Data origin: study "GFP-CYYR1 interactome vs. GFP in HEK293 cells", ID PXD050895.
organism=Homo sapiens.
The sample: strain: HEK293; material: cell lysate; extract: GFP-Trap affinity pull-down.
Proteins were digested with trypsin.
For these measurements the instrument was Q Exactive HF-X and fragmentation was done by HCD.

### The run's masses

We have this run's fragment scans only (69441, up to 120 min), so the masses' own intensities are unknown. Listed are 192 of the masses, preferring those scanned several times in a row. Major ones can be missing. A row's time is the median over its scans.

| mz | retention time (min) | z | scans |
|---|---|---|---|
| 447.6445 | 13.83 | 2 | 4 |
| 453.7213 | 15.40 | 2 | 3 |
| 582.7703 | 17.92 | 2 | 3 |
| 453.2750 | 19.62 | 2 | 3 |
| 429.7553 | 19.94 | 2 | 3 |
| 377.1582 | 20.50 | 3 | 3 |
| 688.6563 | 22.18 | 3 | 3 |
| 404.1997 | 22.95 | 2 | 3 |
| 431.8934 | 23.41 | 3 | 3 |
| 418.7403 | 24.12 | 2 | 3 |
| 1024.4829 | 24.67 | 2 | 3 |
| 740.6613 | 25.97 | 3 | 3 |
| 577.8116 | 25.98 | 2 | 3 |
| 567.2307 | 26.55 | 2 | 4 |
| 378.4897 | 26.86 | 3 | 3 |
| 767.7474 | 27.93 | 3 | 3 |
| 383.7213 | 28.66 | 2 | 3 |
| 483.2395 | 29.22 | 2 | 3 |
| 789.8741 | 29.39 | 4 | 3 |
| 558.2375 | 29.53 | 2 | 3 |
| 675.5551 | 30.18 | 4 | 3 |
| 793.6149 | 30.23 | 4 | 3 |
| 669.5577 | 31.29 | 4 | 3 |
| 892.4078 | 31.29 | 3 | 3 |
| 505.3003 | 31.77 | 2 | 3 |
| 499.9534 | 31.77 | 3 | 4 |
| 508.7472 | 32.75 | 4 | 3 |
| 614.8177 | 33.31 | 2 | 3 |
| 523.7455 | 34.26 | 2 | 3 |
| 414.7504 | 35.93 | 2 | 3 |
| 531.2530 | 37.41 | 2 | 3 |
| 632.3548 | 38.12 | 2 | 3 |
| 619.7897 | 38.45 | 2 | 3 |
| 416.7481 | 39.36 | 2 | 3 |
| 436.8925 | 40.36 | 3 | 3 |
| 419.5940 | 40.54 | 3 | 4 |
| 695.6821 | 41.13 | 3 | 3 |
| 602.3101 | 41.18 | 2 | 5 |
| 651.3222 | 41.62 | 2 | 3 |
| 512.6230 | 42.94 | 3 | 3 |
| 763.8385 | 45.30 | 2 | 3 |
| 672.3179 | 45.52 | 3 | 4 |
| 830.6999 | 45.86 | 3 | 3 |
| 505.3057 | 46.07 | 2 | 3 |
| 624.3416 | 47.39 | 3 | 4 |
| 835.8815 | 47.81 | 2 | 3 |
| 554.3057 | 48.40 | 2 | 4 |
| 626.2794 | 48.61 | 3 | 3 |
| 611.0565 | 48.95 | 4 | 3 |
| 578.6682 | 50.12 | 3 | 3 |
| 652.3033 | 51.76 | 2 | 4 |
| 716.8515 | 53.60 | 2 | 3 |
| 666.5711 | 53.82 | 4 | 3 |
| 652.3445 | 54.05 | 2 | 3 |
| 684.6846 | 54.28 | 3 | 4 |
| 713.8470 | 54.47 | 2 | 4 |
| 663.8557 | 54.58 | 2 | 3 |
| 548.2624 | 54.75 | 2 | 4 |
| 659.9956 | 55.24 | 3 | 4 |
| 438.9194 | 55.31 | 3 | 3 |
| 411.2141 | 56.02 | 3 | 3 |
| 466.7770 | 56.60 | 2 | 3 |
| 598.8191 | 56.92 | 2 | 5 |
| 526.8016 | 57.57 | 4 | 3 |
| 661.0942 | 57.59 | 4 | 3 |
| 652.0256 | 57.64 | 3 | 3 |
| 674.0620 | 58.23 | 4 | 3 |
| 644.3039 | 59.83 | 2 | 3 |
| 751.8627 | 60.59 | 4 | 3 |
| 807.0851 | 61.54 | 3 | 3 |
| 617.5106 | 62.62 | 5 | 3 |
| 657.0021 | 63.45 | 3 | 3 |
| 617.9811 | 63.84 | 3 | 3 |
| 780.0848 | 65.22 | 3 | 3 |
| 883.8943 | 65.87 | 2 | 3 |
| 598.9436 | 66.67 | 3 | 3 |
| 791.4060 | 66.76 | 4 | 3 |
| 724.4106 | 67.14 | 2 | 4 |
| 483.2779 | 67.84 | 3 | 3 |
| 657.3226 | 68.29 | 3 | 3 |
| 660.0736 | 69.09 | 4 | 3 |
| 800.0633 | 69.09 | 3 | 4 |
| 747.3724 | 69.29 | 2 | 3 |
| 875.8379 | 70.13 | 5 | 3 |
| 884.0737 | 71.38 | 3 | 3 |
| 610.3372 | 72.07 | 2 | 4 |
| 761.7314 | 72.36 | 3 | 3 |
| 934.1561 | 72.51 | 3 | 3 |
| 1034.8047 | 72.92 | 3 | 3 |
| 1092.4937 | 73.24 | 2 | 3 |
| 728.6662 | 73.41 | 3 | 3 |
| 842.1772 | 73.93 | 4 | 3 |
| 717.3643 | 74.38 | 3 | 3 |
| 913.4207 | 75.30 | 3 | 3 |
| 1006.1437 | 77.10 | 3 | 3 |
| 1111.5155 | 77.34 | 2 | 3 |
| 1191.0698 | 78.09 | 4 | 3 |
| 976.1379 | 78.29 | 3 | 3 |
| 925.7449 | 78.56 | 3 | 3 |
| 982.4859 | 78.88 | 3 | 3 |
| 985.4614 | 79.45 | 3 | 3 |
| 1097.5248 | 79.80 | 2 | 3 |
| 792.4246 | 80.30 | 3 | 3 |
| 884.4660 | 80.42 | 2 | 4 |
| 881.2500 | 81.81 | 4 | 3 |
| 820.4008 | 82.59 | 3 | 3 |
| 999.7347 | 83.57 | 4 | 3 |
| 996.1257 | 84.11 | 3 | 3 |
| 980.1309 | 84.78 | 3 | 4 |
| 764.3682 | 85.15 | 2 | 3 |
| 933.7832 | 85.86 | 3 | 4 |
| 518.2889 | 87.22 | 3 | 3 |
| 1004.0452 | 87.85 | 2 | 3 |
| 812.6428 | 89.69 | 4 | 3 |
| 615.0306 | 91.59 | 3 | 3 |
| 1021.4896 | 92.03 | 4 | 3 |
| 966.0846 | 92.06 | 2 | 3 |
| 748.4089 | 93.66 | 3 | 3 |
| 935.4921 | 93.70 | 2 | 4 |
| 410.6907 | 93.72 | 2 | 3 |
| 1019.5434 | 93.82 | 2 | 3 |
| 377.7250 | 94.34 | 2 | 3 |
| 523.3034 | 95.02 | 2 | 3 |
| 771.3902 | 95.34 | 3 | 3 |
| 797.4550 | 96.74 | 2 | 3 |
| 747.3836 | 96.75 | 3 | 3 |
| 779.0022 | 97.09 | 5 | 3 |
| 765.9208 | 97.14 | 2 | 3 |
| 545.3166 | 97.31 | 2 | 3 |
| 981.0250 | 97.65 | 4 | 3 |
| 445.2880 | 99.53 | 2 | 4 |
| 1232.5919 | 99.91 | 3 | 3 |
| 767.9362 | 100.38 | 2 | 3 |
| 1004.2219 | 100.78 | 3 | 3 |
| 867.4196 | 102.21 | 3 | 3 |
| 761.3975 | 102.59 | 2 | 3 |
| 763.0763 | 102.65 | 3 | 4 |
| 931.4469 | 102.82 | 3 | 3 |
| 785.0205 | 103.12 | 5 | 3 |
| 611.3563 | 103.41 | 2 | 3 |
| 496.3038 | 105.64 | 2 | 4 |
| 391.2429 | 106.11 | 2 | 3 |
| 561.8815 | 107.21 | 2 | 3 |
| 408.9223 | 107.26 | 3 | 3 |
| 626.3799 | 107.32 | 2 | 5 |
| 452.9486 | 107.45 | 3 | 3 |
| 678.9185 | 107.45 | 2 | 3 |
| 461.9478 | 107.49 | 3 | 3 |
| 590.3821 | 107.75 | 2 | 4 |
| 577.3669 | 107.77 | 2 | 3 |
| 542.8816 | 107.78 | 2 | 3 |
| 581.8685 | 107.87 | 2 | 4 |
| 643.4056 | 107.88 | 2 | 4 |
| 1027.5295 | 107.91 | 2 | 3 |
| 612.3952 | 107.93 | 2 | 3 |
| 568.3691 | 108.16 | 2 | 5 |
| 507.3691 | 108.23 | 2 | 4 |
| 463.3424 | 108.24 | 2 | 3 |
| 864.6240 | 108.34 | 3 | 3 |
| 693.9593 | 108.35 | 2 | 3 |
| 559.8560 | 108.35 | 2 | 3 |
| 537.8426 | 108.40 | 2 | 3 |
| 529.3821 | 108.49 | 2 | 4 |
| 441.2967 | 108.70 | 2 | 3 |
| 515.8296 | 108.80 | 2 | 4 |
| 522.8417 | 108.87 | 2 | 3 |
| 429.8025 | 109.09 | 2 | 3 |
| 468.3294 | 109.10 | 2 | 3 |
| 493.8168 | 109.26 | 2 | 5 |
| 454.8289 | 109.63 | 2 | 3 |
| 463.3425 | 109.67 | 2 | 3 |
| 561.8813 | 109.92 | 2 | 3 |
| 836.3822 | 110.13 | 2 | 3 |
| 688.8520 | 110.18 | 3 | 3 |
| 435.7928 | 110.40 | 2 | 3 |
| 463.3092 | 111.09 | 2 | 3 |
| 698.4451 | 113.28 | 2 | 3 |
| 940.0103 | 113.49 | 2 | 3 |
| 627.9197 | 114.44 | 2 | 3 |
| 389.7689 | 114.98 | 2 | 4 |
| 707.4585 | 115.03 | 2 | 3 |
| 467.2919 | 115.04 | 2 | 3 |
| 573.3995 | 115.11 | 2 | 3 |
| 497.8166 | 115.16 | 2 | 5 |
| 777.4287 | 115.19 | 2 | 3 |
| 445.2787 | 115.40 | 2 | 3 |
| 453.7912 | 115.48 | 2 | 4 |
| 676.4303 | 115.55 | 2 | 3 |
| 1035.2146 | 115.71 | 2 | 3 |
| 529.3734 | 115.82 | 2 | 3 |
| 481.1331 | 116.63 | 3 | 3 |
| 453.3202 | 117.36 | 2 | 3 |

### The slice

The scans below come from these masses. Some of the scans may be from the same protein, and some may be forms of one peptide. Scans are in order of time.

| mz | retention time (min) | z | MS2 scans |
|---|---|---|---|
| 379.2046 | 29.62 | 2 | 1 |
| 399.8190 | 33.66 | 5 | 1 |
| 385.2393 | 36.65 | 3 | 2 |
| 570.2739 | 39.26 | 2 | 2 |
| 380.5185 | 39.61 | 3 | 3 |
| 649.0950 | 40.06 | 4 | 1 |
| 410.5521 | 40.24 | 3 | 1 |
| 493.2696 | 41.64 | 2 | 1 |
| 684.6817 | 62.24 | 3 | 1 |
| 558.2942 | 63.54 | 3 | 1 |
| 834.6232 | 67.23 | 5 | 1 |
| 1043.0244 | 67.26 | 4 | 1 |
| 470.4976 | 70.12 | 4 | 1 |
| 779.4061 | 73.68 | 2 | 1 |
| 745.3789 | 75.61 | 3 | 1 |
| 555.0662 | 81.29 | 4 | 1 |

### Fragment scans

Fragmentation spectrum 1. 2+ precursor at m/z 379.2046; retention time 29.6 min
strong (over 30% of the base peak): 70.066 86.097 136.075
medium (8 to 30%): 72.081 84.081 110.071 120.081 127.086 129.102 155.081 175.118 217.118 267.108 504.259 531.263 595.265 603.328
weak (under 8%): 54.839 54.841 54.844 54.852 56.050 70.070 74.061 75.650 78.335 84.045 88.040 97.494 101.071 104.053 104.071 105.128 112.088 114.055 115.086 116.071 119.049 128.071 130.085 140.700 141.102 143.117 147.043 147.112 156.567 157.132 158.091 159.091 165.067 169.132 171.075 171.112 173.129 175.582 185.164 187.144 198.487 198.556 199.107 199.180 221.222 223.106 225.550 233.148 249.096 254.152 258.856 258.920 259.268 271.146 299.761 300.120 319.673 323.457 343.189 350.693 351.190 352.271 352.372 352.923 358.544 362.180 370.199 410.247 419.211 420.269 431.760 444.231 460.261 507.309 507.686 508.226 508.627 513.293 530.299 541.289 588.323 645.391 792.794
Explained peaks:
217.118: y2
504.259: y4
603.328: y5
350.693: y6^2
155.081: b2
254.152: b3
410.247: b4
541.289: b5
271.146: b5^2
319.673: b6^2
199.107: y2-H2O
127.086: a2
513.293: a5
370.199: prec-H2O^2
70.066: imm(P)
72.081: imm(V)
74.061: imm(T)
104.053: imm(M)
112.088: imm(R-NH3)
Putative peptide: GPVRMPT
Confidence in the match: 95%

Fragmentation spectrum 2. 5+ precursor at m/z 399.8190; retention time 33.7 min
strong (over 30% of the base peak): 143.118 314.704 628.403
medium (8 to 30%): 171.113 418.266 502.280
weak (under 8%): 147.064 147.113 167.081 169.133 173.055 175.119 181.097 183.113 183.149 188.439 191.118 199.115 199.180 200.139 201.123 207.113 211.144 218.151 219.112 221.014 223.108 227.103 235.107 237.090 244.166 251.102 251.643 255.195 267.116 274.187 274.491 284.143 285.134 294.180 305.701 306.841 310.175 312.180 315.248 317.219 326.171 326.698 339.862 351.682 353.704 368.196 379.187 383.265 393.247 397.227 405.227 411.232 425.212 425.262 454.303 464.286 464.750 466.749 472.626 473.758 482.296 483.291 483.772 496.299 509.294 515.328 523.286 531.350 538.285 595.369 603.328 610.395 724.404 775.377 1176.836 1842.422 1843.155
Explained peaks:
175.119: y1
312.180: y2
425.262: y3
496.299: y4
595.369: y5
724.404: y6
411.232: y7^2
274.491: y7^3
219.112: b2
473.758: b9^2
523.286: b10^2
353.704: y6-H2O^2
466.749: y8-H2O^2
223.108: b4-NH3^2
464.750: b9-H2O^2
191.118: a2
Putative peptide: AFKDTGKTPVEPEVAIHR
Confidence in the match: 90%

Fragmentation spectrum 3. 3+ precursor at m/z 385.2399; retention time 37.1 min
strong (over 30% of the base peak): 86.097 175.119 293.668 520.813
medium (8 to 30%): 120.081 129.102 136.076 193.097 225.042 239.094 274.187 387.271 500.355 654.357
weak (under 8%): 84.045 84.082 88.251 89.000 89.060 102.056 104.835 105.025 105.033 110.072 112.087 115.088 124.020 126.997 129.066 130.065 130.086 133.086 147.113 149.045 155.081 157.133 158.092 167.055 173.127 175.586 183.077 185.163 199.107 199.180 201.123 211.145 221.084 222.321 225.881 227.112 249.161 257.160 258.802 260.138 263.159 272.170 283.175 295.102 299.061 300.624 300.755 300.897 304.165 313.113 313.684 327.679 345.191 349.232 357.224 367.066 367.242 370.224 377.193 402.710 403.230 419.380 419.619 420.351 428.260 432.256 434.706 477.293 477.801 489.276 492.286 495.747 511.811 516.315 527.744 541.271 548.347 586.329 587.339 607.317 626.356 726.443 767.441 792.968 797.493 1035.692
Explained peaks:
175.119: y1
274.187: y2
387.271: y3
500.355: y4
726.443: y6
797.493: y7
477.293: y8^2
520.813: y9^2
201.123: b2
357.224: b3
428.260: b4
263.159: b5^2
654.357: b6
327.679: b6^2
767.441: b7
158.092: y1-NH3
257.160: y2-NH3
511.811: y9-H2O^2
432.256: b8-NH3^2
173.127: a2
84.045: imm(E-H2O)
86.097: imm(L/I)
102.056: imm(E)
112.087: imm(R-NH3)
Putative peptide: ISRAPEILVR
Confidence in the match: 99%

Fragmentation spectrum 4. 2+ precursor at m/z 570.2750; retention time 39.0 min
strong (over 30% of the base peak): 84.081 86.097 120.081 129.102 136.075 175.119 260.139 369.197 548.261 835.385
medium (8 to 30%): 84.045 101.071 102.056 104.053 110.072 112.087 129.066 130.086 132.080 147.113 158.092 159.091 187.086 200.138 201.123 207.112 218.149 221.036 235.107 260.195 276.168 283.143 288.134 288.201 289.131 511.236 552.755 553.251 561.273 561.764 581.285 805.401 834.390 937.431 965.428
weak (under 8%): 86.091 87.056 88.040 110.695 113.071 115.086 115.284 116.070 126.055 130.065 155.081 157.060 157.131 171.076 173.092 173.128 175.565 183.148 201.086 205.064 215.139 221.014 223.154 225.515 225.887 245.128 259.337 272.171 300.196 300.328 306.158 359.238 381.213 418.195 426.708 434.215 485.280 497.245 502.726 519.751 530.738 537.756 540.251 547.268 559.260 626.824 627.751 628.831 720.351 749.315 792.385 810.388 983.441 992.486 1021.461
Explained peaks:
175.119: y1
306.158: y2
434.215: y3
581.285: y4
369.197: y5^2
426.708: y6^2
519.751: y7^2
288.134: b2
559.260: b4
834.390: b6
965.428: b7
158.092: y1-NH3
289.131: y2-NH3
720.351: y5-NH3
835.385: y6-NH3
418.195: y6-NH3^2
1021.461: y7-NH3
511.236: y7-NH3^2
260.139: a2
937.431: a7
561.273: prec-H2O^2
561.764: prec-NH3^2
84.045: imm(Q-NH3)
88.040: imm(D)
101.071: imm(Q)
104.053: imm(M)
112.087: imm(R-NH3)
120.081: imm(F)
159.091: imm(W)
Putative peptide: TWDRFQMR
Confidence in the match: 99%

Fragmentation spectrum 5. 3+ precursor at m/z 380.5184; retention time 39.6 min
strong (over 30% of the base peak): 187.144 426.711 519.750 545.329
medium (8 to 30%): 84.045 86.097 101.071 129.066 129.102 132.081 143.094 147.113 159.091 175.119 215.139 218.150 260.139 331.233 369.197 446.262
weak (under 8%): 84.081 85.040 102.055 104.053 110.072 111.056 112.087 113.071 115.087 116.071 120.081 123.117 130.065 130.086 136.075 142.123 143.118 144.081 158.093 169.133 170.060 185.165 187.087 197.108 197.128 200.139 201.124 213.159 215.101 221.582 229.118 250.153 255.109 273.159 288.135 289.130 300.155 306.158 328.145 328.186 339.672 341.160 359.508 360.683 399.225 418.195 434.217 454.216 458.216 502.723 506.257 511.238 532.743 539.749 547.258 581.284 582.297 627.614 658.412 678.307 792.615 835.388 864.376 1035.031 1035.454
The same neutral mass as scan 4, in a different charge state. The peaks in common include scan 4's b2, y1, y2, y3, y4, y5^2, y6^2 and y7^2.
Explained peaks:
175.119: y1
306.158: y2
434.217: y3
581.284: y4
369.197: y5^2
426.711: y6^2
519.750: y7^2
288.135: b2
158.093: y1-NH3
289.130: y2-NH3
360.683: y5-NH3^2
835.388: y6-NH3
418.195: y6-NH3^2
511.238: y7-NH3^2
260.139: a2
458.216: internal-WDR
547.258: internal-DRFQ
84.045: imm(Q-NH3)
101.071: imm(Q)
104.053: imm(M)
112.087: imm(R-NH3)
120.081: imm(F)
159.091: imm(W)
Putative peptide: TWDRFQMR
Confidence in the match: 99%
Another precursor seems to contribute: TLVDIAK/2 at m/z 380.23, with y1 147.113, b2 215.139, y2 218.150, y3 331.233, y4 446.262, y5 545.329, y6 658.412

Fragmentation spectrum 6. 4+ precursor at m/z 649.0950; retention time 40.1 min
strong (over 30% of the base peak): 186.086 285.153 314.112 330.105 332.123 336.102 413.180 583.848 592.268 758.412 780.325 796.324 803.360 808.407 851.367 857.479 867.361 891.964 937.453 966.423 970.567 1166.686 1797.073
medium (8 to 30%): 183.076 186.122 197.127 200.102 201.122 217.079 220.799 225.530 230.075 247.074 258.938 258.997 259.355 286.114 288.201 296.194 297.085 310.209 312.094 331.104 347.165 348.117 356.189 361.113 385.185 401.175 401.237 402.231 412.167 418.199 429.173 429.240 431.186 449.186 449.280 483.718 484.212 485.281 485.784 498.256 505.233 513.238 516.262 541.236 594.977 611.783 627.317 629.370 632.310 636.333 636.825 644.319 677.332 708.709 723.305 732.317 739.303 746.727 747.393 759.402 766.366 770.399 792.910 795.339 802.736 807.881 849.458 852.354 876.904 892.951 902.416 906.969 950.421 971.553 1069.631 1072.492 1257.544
Explained peaks:
402.231: y4
629.370: y6
758.412: y7
857.479: y8
429.240: y8^2
970.567: y9
485.784: y9^2
1069.631: y10
1166.686: y11
583.848: y11^2
891.964: y17^2
594.977: y17^3
708.709: y21^3
746.727: y22^3
770.399: y23^3
808.407: y24^3
285.153: b3
356.189: b4
498.256: b11^2
310.209: internal-PVL
Putative peptide: AVNANGVGKPSDTSEPVLVEARPGTK
Confidence in the match: 90%

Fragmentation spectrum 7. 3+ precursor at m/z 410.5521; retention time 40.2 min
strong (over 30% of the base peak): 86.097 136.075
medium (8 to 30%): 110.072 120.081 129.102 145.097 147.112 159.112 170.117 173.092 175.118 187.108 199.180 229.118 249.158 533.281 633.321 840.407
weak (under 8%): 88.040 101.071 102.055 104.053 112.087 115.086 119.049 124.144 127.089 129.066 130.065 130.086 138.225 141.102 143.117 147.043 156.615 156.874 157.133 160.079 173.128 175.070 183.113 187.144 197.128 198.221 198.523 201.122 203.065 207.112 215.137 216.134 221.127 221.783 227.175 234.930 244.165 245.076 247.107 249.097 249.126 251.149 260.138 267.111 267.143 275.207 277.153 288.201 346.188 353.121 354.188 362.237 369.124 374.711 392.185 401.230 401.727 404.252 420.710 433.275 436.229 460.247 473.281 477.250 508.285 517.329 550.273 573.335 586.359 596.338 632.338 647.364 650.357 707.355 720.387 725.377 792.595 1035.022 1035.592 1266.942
Explained peaks:
147.112: y1
275.207: y2
362.237: y3
433.275: y4
596.338: y5
725.377: y6
840.407: y7
420.710: y7^2
477.250: y8^2
277.153: b2
129.102: y1-H2O
130.086: y1-NH3
354.188: y6-H2O^2
249.158: a2
86.097: imm(L/I)
88.040: imm(D)
102.055: imm(E)
136.075: imm(Y)
Putative peptide: YLLDEYASKK
Confidence in the match: 99%

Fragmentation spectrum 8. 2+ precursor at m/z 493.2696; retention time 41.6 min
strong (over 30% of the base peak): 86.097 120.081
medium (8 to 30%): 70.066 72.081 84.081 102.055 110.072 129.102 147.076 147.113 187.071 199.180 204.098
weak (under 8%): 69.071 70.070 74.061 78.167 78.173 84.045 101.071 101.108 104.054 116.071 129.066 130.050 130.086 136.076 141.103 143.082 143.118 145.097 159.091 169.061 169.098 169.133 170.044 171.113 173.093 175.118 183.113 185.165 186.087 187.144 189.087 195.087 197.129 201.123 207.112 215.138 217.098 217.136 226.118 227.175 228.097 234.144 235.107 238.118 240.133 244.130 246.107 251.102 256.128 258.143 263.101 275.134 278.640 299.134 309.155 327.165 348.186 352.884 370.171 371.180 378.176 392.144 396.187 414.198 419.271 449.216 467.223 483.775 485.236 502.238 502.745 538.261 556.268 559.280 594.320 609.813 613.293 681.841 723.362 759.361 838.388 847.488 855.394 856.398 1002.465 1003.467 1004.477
Explained peaks:
147.076: y1
204.098: y2
275.134: y3
759.361: y9
227.175: b2
129.066: y1-H2O
130.050: y1-NH3
186.087: y2-H2O
187.071: y2-NH3
199.180: a2
228.097: internal-SAS-H2O
238.118: internal-PAS-H2O
246.107: internal-SAS
256.128: internal-PAS
327.165: internal-PASA
414.198: internal-PASAS
485.236: internal-PASASA
70.066: imm(P)
84.045: imm(Q-NH3)
86.097: imm(L/I)
101.071: imm(Q)
Putative peptide: LIPASASAAGQ
Confidence in the match: 90%

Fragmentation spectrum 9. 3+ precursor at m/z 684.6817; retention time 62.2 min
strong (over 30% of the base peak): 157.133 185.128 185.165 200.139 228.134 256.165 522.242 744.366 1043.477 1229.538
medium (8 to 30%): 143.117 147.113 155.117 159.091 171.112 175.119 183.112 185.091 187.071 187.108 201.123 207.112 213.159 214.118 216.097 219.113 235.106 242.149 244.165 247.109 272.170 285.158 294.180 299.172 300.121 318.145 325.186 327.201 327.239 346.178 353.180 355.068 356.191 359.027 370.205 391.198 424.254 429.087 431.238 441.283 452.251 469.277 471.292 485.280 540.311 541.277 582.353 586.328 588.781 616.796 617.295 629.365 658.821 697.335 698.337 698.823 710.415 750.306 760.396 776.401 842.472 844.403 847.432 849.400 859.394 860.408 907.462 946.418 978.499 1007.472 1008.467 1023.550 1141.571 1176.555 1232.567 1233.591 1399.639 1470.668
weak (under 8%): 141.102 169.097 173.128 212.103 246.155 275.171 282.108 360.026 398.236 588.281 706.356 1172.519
Explained peaks:
147.113: y1
294.180: y2
431.238: y3
744.366: y6
859.394: y7
946.418: y8
1043.477: y9
522.242: y9^2
1172.519: y10
1229.538: y11
1399.639: y13
1470.668: y14
849.400: y16^2
185.128: b2
256.165: b3
469.277: b5
582.353: b6
710.415: b8
452.251: b5-NH3
157.133: a2
441.283: a5
228.134: internal-GIG
242.149: internal-AAV
299.172: internal-NLA
327.201: internal-VNL
356.191: internal-AAVN
398.236: internal-AVNL
Putative peptide: IAAVNLAGIGEPSDPSEHFK
Confidence in the match: 99%

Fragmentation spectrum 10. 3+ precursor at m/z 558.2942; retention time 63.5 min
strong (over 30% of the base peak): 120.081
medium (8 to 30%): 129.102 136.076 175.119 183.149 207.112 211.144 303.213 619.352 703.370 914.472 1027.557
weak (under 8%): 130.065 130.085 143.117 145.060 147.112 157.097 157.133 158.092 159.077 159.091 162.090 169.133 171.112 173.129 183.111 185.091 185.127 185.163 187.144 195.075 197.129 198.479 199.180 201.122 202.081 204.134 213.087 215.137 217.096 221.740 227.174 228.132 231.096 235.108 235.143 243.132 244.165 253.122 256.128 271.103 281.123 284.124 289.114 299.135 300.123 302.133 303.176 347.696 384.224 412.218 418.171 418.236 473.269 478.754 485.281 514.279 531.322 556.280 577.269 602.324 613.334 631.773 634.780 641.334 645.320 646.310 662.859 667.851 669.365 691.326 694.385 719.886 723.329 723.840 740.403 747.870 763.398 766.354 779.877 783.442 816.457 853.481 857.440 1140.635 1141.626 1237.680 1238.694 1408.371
Explained peaks:
175.119: y1
303.213: y2
418.236: y3
531.322: y4
694.385: y5
347.696: y5^2
857.440: y6
914.472: y7
1027.557: y8
514.279: y8^2
1140.635: y9
1237.680: y10
619.352: y10^2
662.859: y11^2
719.886: y13^2
763.398: y14^2
235.108: b2
646.310: b7
158.092: y1-NH3
217.096: b2-H2O
418.171: b5-H2O
207.112: a2
143.117: internal-LG-CO
145.060: internal-SG
157.097: internal-SP-CO
171.112: internal-LG
183.149: internal-PI-CO
185.091: internal-SP
199.180: internal-IL-CO
202.081: internal-SGG
211.144: internal-PI
227.174: internal-IL
289.114: internal-SGGS
299.135: internal-GGSP
120.081: imm(F)
136.076: imm(Y)
Putative peptide: FSGGSPILGYYLDKR
Confidence in the match: 99%
Another precursor seems to contribute: RGDINLLMLGDPGTAK/3 at m/z 557.63, with y1 147.112, y5 473.269, b5 556.280, y7 645.320, b6 669.365

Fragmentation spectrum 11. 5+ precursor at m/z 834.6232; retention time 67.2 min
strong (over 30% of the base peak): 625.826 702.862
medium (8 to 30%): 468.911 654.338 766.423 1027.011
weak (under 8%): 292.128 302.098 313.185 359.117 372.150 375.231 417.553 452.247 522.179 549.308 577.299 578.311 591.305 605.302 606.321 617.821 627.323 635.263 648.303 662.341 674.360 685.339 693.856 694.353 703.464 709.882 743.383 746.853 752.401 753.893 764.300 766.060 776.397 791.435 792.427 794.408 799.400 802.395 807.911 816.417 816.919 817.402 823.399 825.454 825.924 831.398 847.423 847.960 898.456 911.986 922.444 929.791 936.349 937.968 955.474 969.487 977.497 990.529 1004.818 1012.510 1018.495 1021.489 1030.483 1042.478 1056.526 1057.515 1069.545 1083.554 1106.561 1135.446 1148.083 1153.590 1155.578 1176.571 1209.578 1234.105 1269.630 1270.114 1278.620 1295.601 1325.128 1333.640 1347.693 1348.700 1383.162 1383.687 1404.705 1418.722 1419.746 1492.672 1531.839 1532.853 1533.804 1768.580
Explained peaks:
375.231: y3
591.305: y5
662.341: y6
799.400: y7
898.456: y8
955.474: y9
1056.526: y10
1153.590: y11
577.299: y11^2
625.826: y12^2
417.553: y12^3
654.338: y13^2
1404.705: y14
702.862: y14^2
468.911: y14^3
752.401: y15^2
816.417: y16^2
937.968: y19^2
313.185: b3
549.308: b5
791.435: b7
977.497: b9
617.821: b11^2
674.360: b12^2
709.882: b13^2
1531.839: b14
766.423: b14^2
847.960: b15^2
911.986: b16^2
969.487: b17^2
1027.011: b18^2
1083.554: b19^2
1148.083: b20^2
1176.571: b21^2
1234.105: b22^2
1269.630: b23^2
1333.640: b24^2
1383.162: b25^2
922.444: b25^3
693.856: y14-H2O^2
694.353: y14-NH3^2
743.383: y15-H2O^2
807.911: y16-NH3^2
1018.495: b18-NH3^2
1325.128: b24-NH3^2
292.128: internal-YQ
302.098: internal-EGD
359.117: internal-QDD
372.150: internal-GDAQ
452.247: internal-PPTGV
522.179: internal-YQDD
816.919: y16^2 iso1
1532.853: b14 iso1
Putative peptide: LQAVHLEGEKEIAIYQDDLEGDAQVPGPPTGVHASEISR
Confidence in the match: 99%

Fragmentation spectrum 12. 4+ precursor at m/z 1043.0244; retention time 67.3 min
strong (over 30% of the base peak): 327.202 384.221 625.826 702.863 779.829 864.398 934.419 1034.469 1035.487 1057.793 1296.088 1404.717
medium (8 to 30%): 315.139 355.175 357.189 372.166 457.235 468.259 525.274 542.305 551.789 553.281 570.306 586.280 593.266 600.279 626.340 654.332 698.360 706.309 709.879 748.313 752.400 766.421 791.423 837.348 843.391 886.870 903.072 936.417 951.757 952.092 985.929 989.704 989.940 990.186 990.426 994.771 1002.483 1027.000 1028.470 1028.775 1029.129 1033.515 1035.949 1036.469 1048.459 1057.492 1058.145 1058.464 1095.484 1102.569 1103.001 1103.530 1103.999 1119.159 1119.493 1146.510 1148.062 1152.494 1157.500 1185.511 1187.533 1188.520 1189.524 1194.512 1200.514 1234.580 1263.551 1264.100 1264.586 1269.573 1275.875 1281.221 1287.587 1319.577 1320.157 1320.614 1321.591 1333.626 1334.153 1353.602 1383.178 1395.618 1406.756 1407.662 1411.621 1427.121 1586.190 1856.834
Same neutral mass as scan 11, at another charge and at about the same time. Shared peaks include that scan's b20^2, b24^2, b25^2, y12^2, y13^2, y14, y14^2 and y15^2.
Explained peaks:
625.826: y12^2
654.332: y13^2
1404.717: y14
702.863: y14^2
752.400: y15^2
1002.483: y20^2
791.423: b7
709.879: b13^2
766.421: b14^2
1027.000: b18^2
1148.062: b20^2
1333.626: b24^2
1383.178: b25^2
Putative peptide: LQAVHLEGEKEIAIYQDDLEGDAQVPGPPTGVHASEISR
Confidence in the match: 60%
Another precursor seems to contribute: NVLGWQDANSTEFDPTTSHPVVVDM[Oxidation]PEHNPGQMGGTMR/4 at m/z 1042.72, with b3 327.202, b4 384.221, b6 698.360, y9 934.419, y10 1048.459, y11 1185.511

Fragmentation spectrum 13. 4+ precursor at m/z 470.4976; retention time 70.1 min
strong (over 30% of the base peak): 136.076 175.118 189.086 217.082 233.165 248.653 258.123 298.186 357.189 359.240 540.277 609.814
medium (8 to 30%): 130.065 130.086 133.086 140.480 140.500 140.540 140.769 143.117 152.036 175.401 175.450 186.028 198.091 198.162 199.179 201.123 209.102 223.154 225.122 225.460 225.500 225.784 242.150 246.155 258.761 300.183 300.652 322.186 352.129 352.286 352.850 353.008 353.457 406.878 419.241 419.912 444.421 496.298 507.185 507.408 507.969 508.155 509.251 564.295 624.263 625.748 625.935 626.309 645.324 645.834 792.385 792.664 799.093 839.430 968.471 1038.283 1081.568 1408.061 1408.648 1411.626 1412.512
Explained peaks:
175.118: y1
246.155: y2
359.240: y3
496.298: y4
248.653: y4^2
298.186: y5^2
839.430: y7
968.471: y8
1081.568: y9
609.814: y10^2
406.878: y10^3
645.324: y11^2
540.277: y14^3
233.165: a2
322.186: internal-LAH
Putative peptide: FLSELAHLEEDVHLAR
Confidence in the match: 99%

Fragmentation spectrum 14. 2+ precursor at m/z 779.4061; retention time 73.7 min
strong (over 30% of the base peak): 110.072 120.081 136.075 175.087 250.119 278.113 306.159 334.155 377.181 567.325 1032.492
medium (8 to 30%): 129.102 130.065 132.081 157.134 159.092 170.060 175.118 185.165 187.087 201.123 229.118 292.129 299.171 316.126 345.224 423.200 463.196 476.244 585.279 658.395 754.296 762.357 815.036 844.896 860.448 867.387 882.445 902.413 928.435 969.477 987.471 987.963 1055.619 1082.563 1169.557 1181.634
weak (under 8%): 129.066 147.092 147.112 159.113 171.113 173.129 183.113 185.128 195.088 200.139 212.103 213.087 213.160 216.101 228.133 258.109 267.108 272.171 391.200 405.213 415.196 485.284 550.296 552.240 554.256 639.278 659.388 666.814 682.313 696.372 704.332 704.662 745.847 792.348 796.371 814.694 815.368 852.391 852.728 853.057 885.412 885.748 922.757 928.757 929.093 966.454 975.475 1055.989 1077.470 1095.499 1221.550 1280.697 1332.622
Explained peaks:
175.118: y1
272.171: y2
567.325: y5
696.372: y6
882.445: y7
969.477: y8
1082.563: y9
1181.634: y10
1280.697: y11
278.113: b2
377.181: b3
476.244: b4
550.296: y5-NH3
250.119: a2
136.075: imm(Y)
159.092: imm(W)
Putative peptide: NYVVLSWEPPTPR
Confidence in the match: 99%
Another precursor seems to contribute: FWEVISDEHGIDPTGTYHGDSDLQLER/4 at m/z 779.86, with b2 334.155, b3 463.196, y7 860.448, y8 975.475, y9 1032.492, y10 1169.557, y11 1332.622

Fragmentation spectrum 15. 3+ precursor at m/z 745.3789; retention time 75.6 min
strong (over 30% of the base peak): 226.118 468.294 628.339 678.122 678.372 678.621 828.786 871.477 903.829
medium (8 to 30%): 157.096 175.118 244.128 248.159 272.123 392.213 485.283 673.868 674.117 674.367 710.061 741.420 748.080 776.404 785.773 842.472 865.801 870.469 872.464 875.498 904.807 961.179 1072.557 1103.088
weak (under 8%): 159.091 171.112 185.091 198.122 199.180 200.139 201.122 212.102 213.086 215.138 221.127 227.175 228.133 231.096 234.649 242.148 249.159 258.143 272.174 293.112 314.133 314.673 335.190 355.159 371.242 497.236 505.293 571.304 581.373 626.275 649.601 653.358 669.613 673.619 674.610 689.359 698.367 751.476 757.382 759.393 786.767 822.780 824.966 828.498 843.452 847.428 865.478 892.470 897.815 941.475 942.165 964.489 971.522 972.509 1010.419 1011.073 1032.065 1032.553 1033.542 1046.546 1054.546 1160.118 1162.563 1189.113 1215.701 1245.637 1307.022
Explained peaks:
175.118: y1
628.339: y5
314.673: y5^2
741.420: y6
842.472: y7
971.522: y8
1072.557: y9
757.382: b6
870.469: b7
1033.542: b8
1162.563: b9
1054.546: y9-H2O
272.174: a2
159.091: imm(W)
Putative peptide: WLKDDVLYETETLPNLER
Confidence in the match: 90%

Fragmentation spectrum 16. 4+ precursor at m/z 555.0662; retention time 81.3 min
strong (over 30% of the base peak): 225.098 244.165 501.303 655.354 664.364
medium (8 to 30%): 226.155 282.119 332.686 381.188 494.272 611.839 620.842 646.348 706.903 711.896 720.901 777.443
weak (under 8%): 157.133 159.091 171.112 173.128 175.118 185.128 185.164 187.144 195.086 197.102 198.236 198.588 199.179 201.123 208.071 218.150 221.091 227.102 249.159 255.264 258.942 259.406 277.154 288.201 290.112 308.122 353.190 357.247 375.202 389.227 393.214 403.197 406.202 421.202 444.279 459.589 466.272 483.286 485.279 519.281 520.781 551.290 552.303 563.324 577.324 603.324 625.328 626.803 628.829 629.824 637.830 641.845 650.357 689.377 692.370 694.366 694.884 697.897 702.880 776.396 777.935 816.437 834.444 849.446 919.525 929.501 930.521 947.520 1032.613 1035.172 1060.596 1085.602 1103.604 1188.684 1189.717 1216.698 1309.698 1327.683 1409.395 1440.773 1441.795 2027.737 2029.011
Explained peaks:
244.165: y2
357.247: y3
444.279: y4
501.303: y5
664.364: y6
777.443: y7
389.227: y7^2
225.098: b2
282.119: b3
381.188: b4
494.272: b5
551.290: b6
332.686: b7^2
520.781: b10^2
577.324: b11^2
620.842: b12^2
1440.773: b14
720.901: b14^2
226.155: y2-H2O
483.286: y5-H2O
646.348: y6-H2O
1216.698: y12-H2O
611.839: b12-H2O^2
1309.698: b13-H2O
655.354: b13-H2O^2
711.896: b14-H2O^2
197.102: a2
353.190: a4
466.272: a5
171.112: internal-LG
173.128: internal-LS-CO
195.086: internal-HG
201.123: internal-LS
221.091: internal-YG
249.159: internal-LY-CO
277.154: internal-LY
290.112: internal-YGS-H2O
308.122: internal-YGS
Putative peptide: SHGVLGLYRGLSSLLYGSIPK
Confidence in the match: 99%

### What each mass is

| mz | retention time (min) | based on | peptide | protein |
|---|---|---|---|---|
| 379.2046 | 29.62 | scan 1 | GPVRMPT | RPS20 |
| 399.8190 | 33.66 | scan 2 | AFKDTGKTPVEPEVAIHR | RPS20 |
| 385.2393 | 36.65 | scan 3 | ISRAPEILVR | MYOM2 |
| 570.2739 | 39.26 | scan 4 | TWDRFQMR | RPS20 |
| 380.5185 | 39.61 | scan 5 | TWDRFQMR | RPS20 |
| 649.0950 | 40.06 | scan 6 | AVNANGVGKPSDTSEPVLVEARPGTK | MYOM2 |
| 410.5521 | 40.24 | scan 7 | YLLDEYASKK | MYOM2 |
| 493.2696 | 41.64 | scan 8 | LIPASASAAGQ | MYOM2 |
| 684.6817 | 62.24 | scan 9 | IAAVNLAGIGEPSDPSEHFK | MYOM2 |
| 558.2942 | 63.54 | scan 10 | FSGGSPILGYYLDKR | MYOM2 |
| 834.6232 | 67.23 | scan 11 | LQAVHLEGEKEIAIYQDDLEGDAQVPGPPTGVHASEISR | MYOM2 |
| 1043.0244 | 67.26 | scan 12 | LQAVHLEGEKEIAIYQDDLEGDAQVPGPPTGVHASEISR (uncertain) | MYOM2, if the peptide is right |
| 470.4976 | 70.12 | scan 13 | FLSELAHLEEDVHLAR | MYOM2 |
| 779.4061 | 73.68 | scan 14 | NYVVLSWEPPTPR | MYOM2 |
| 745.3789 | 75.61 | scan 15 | WLKDDVLYETETLPNLER | MYOM2 |
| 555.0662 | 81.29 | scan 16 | SHGVLGLYRGLSSLLYGSIPK | SLC25A1 |

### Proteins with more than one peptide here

- Scans 1, 2, 4 and 5: 3 peptides of Small ribosomal subunit protein uS10 (RPS20, P60866). These scans cover residues 2-19, 52-58 and 76-83 of its 119 residues.
- Scans 3, 6, 7, 8, 9, 10, 11, 13, 14 and 15: 10 peptides of Myomesin-2 (MYOM2, P54296). These scans cover residues 27-36, 104-119, 150-159, 486-537, 736-750, 785-804, 889-914, 1163-1180 and 1455-1465 of its 1465 residues. Scan 12 may belong here too.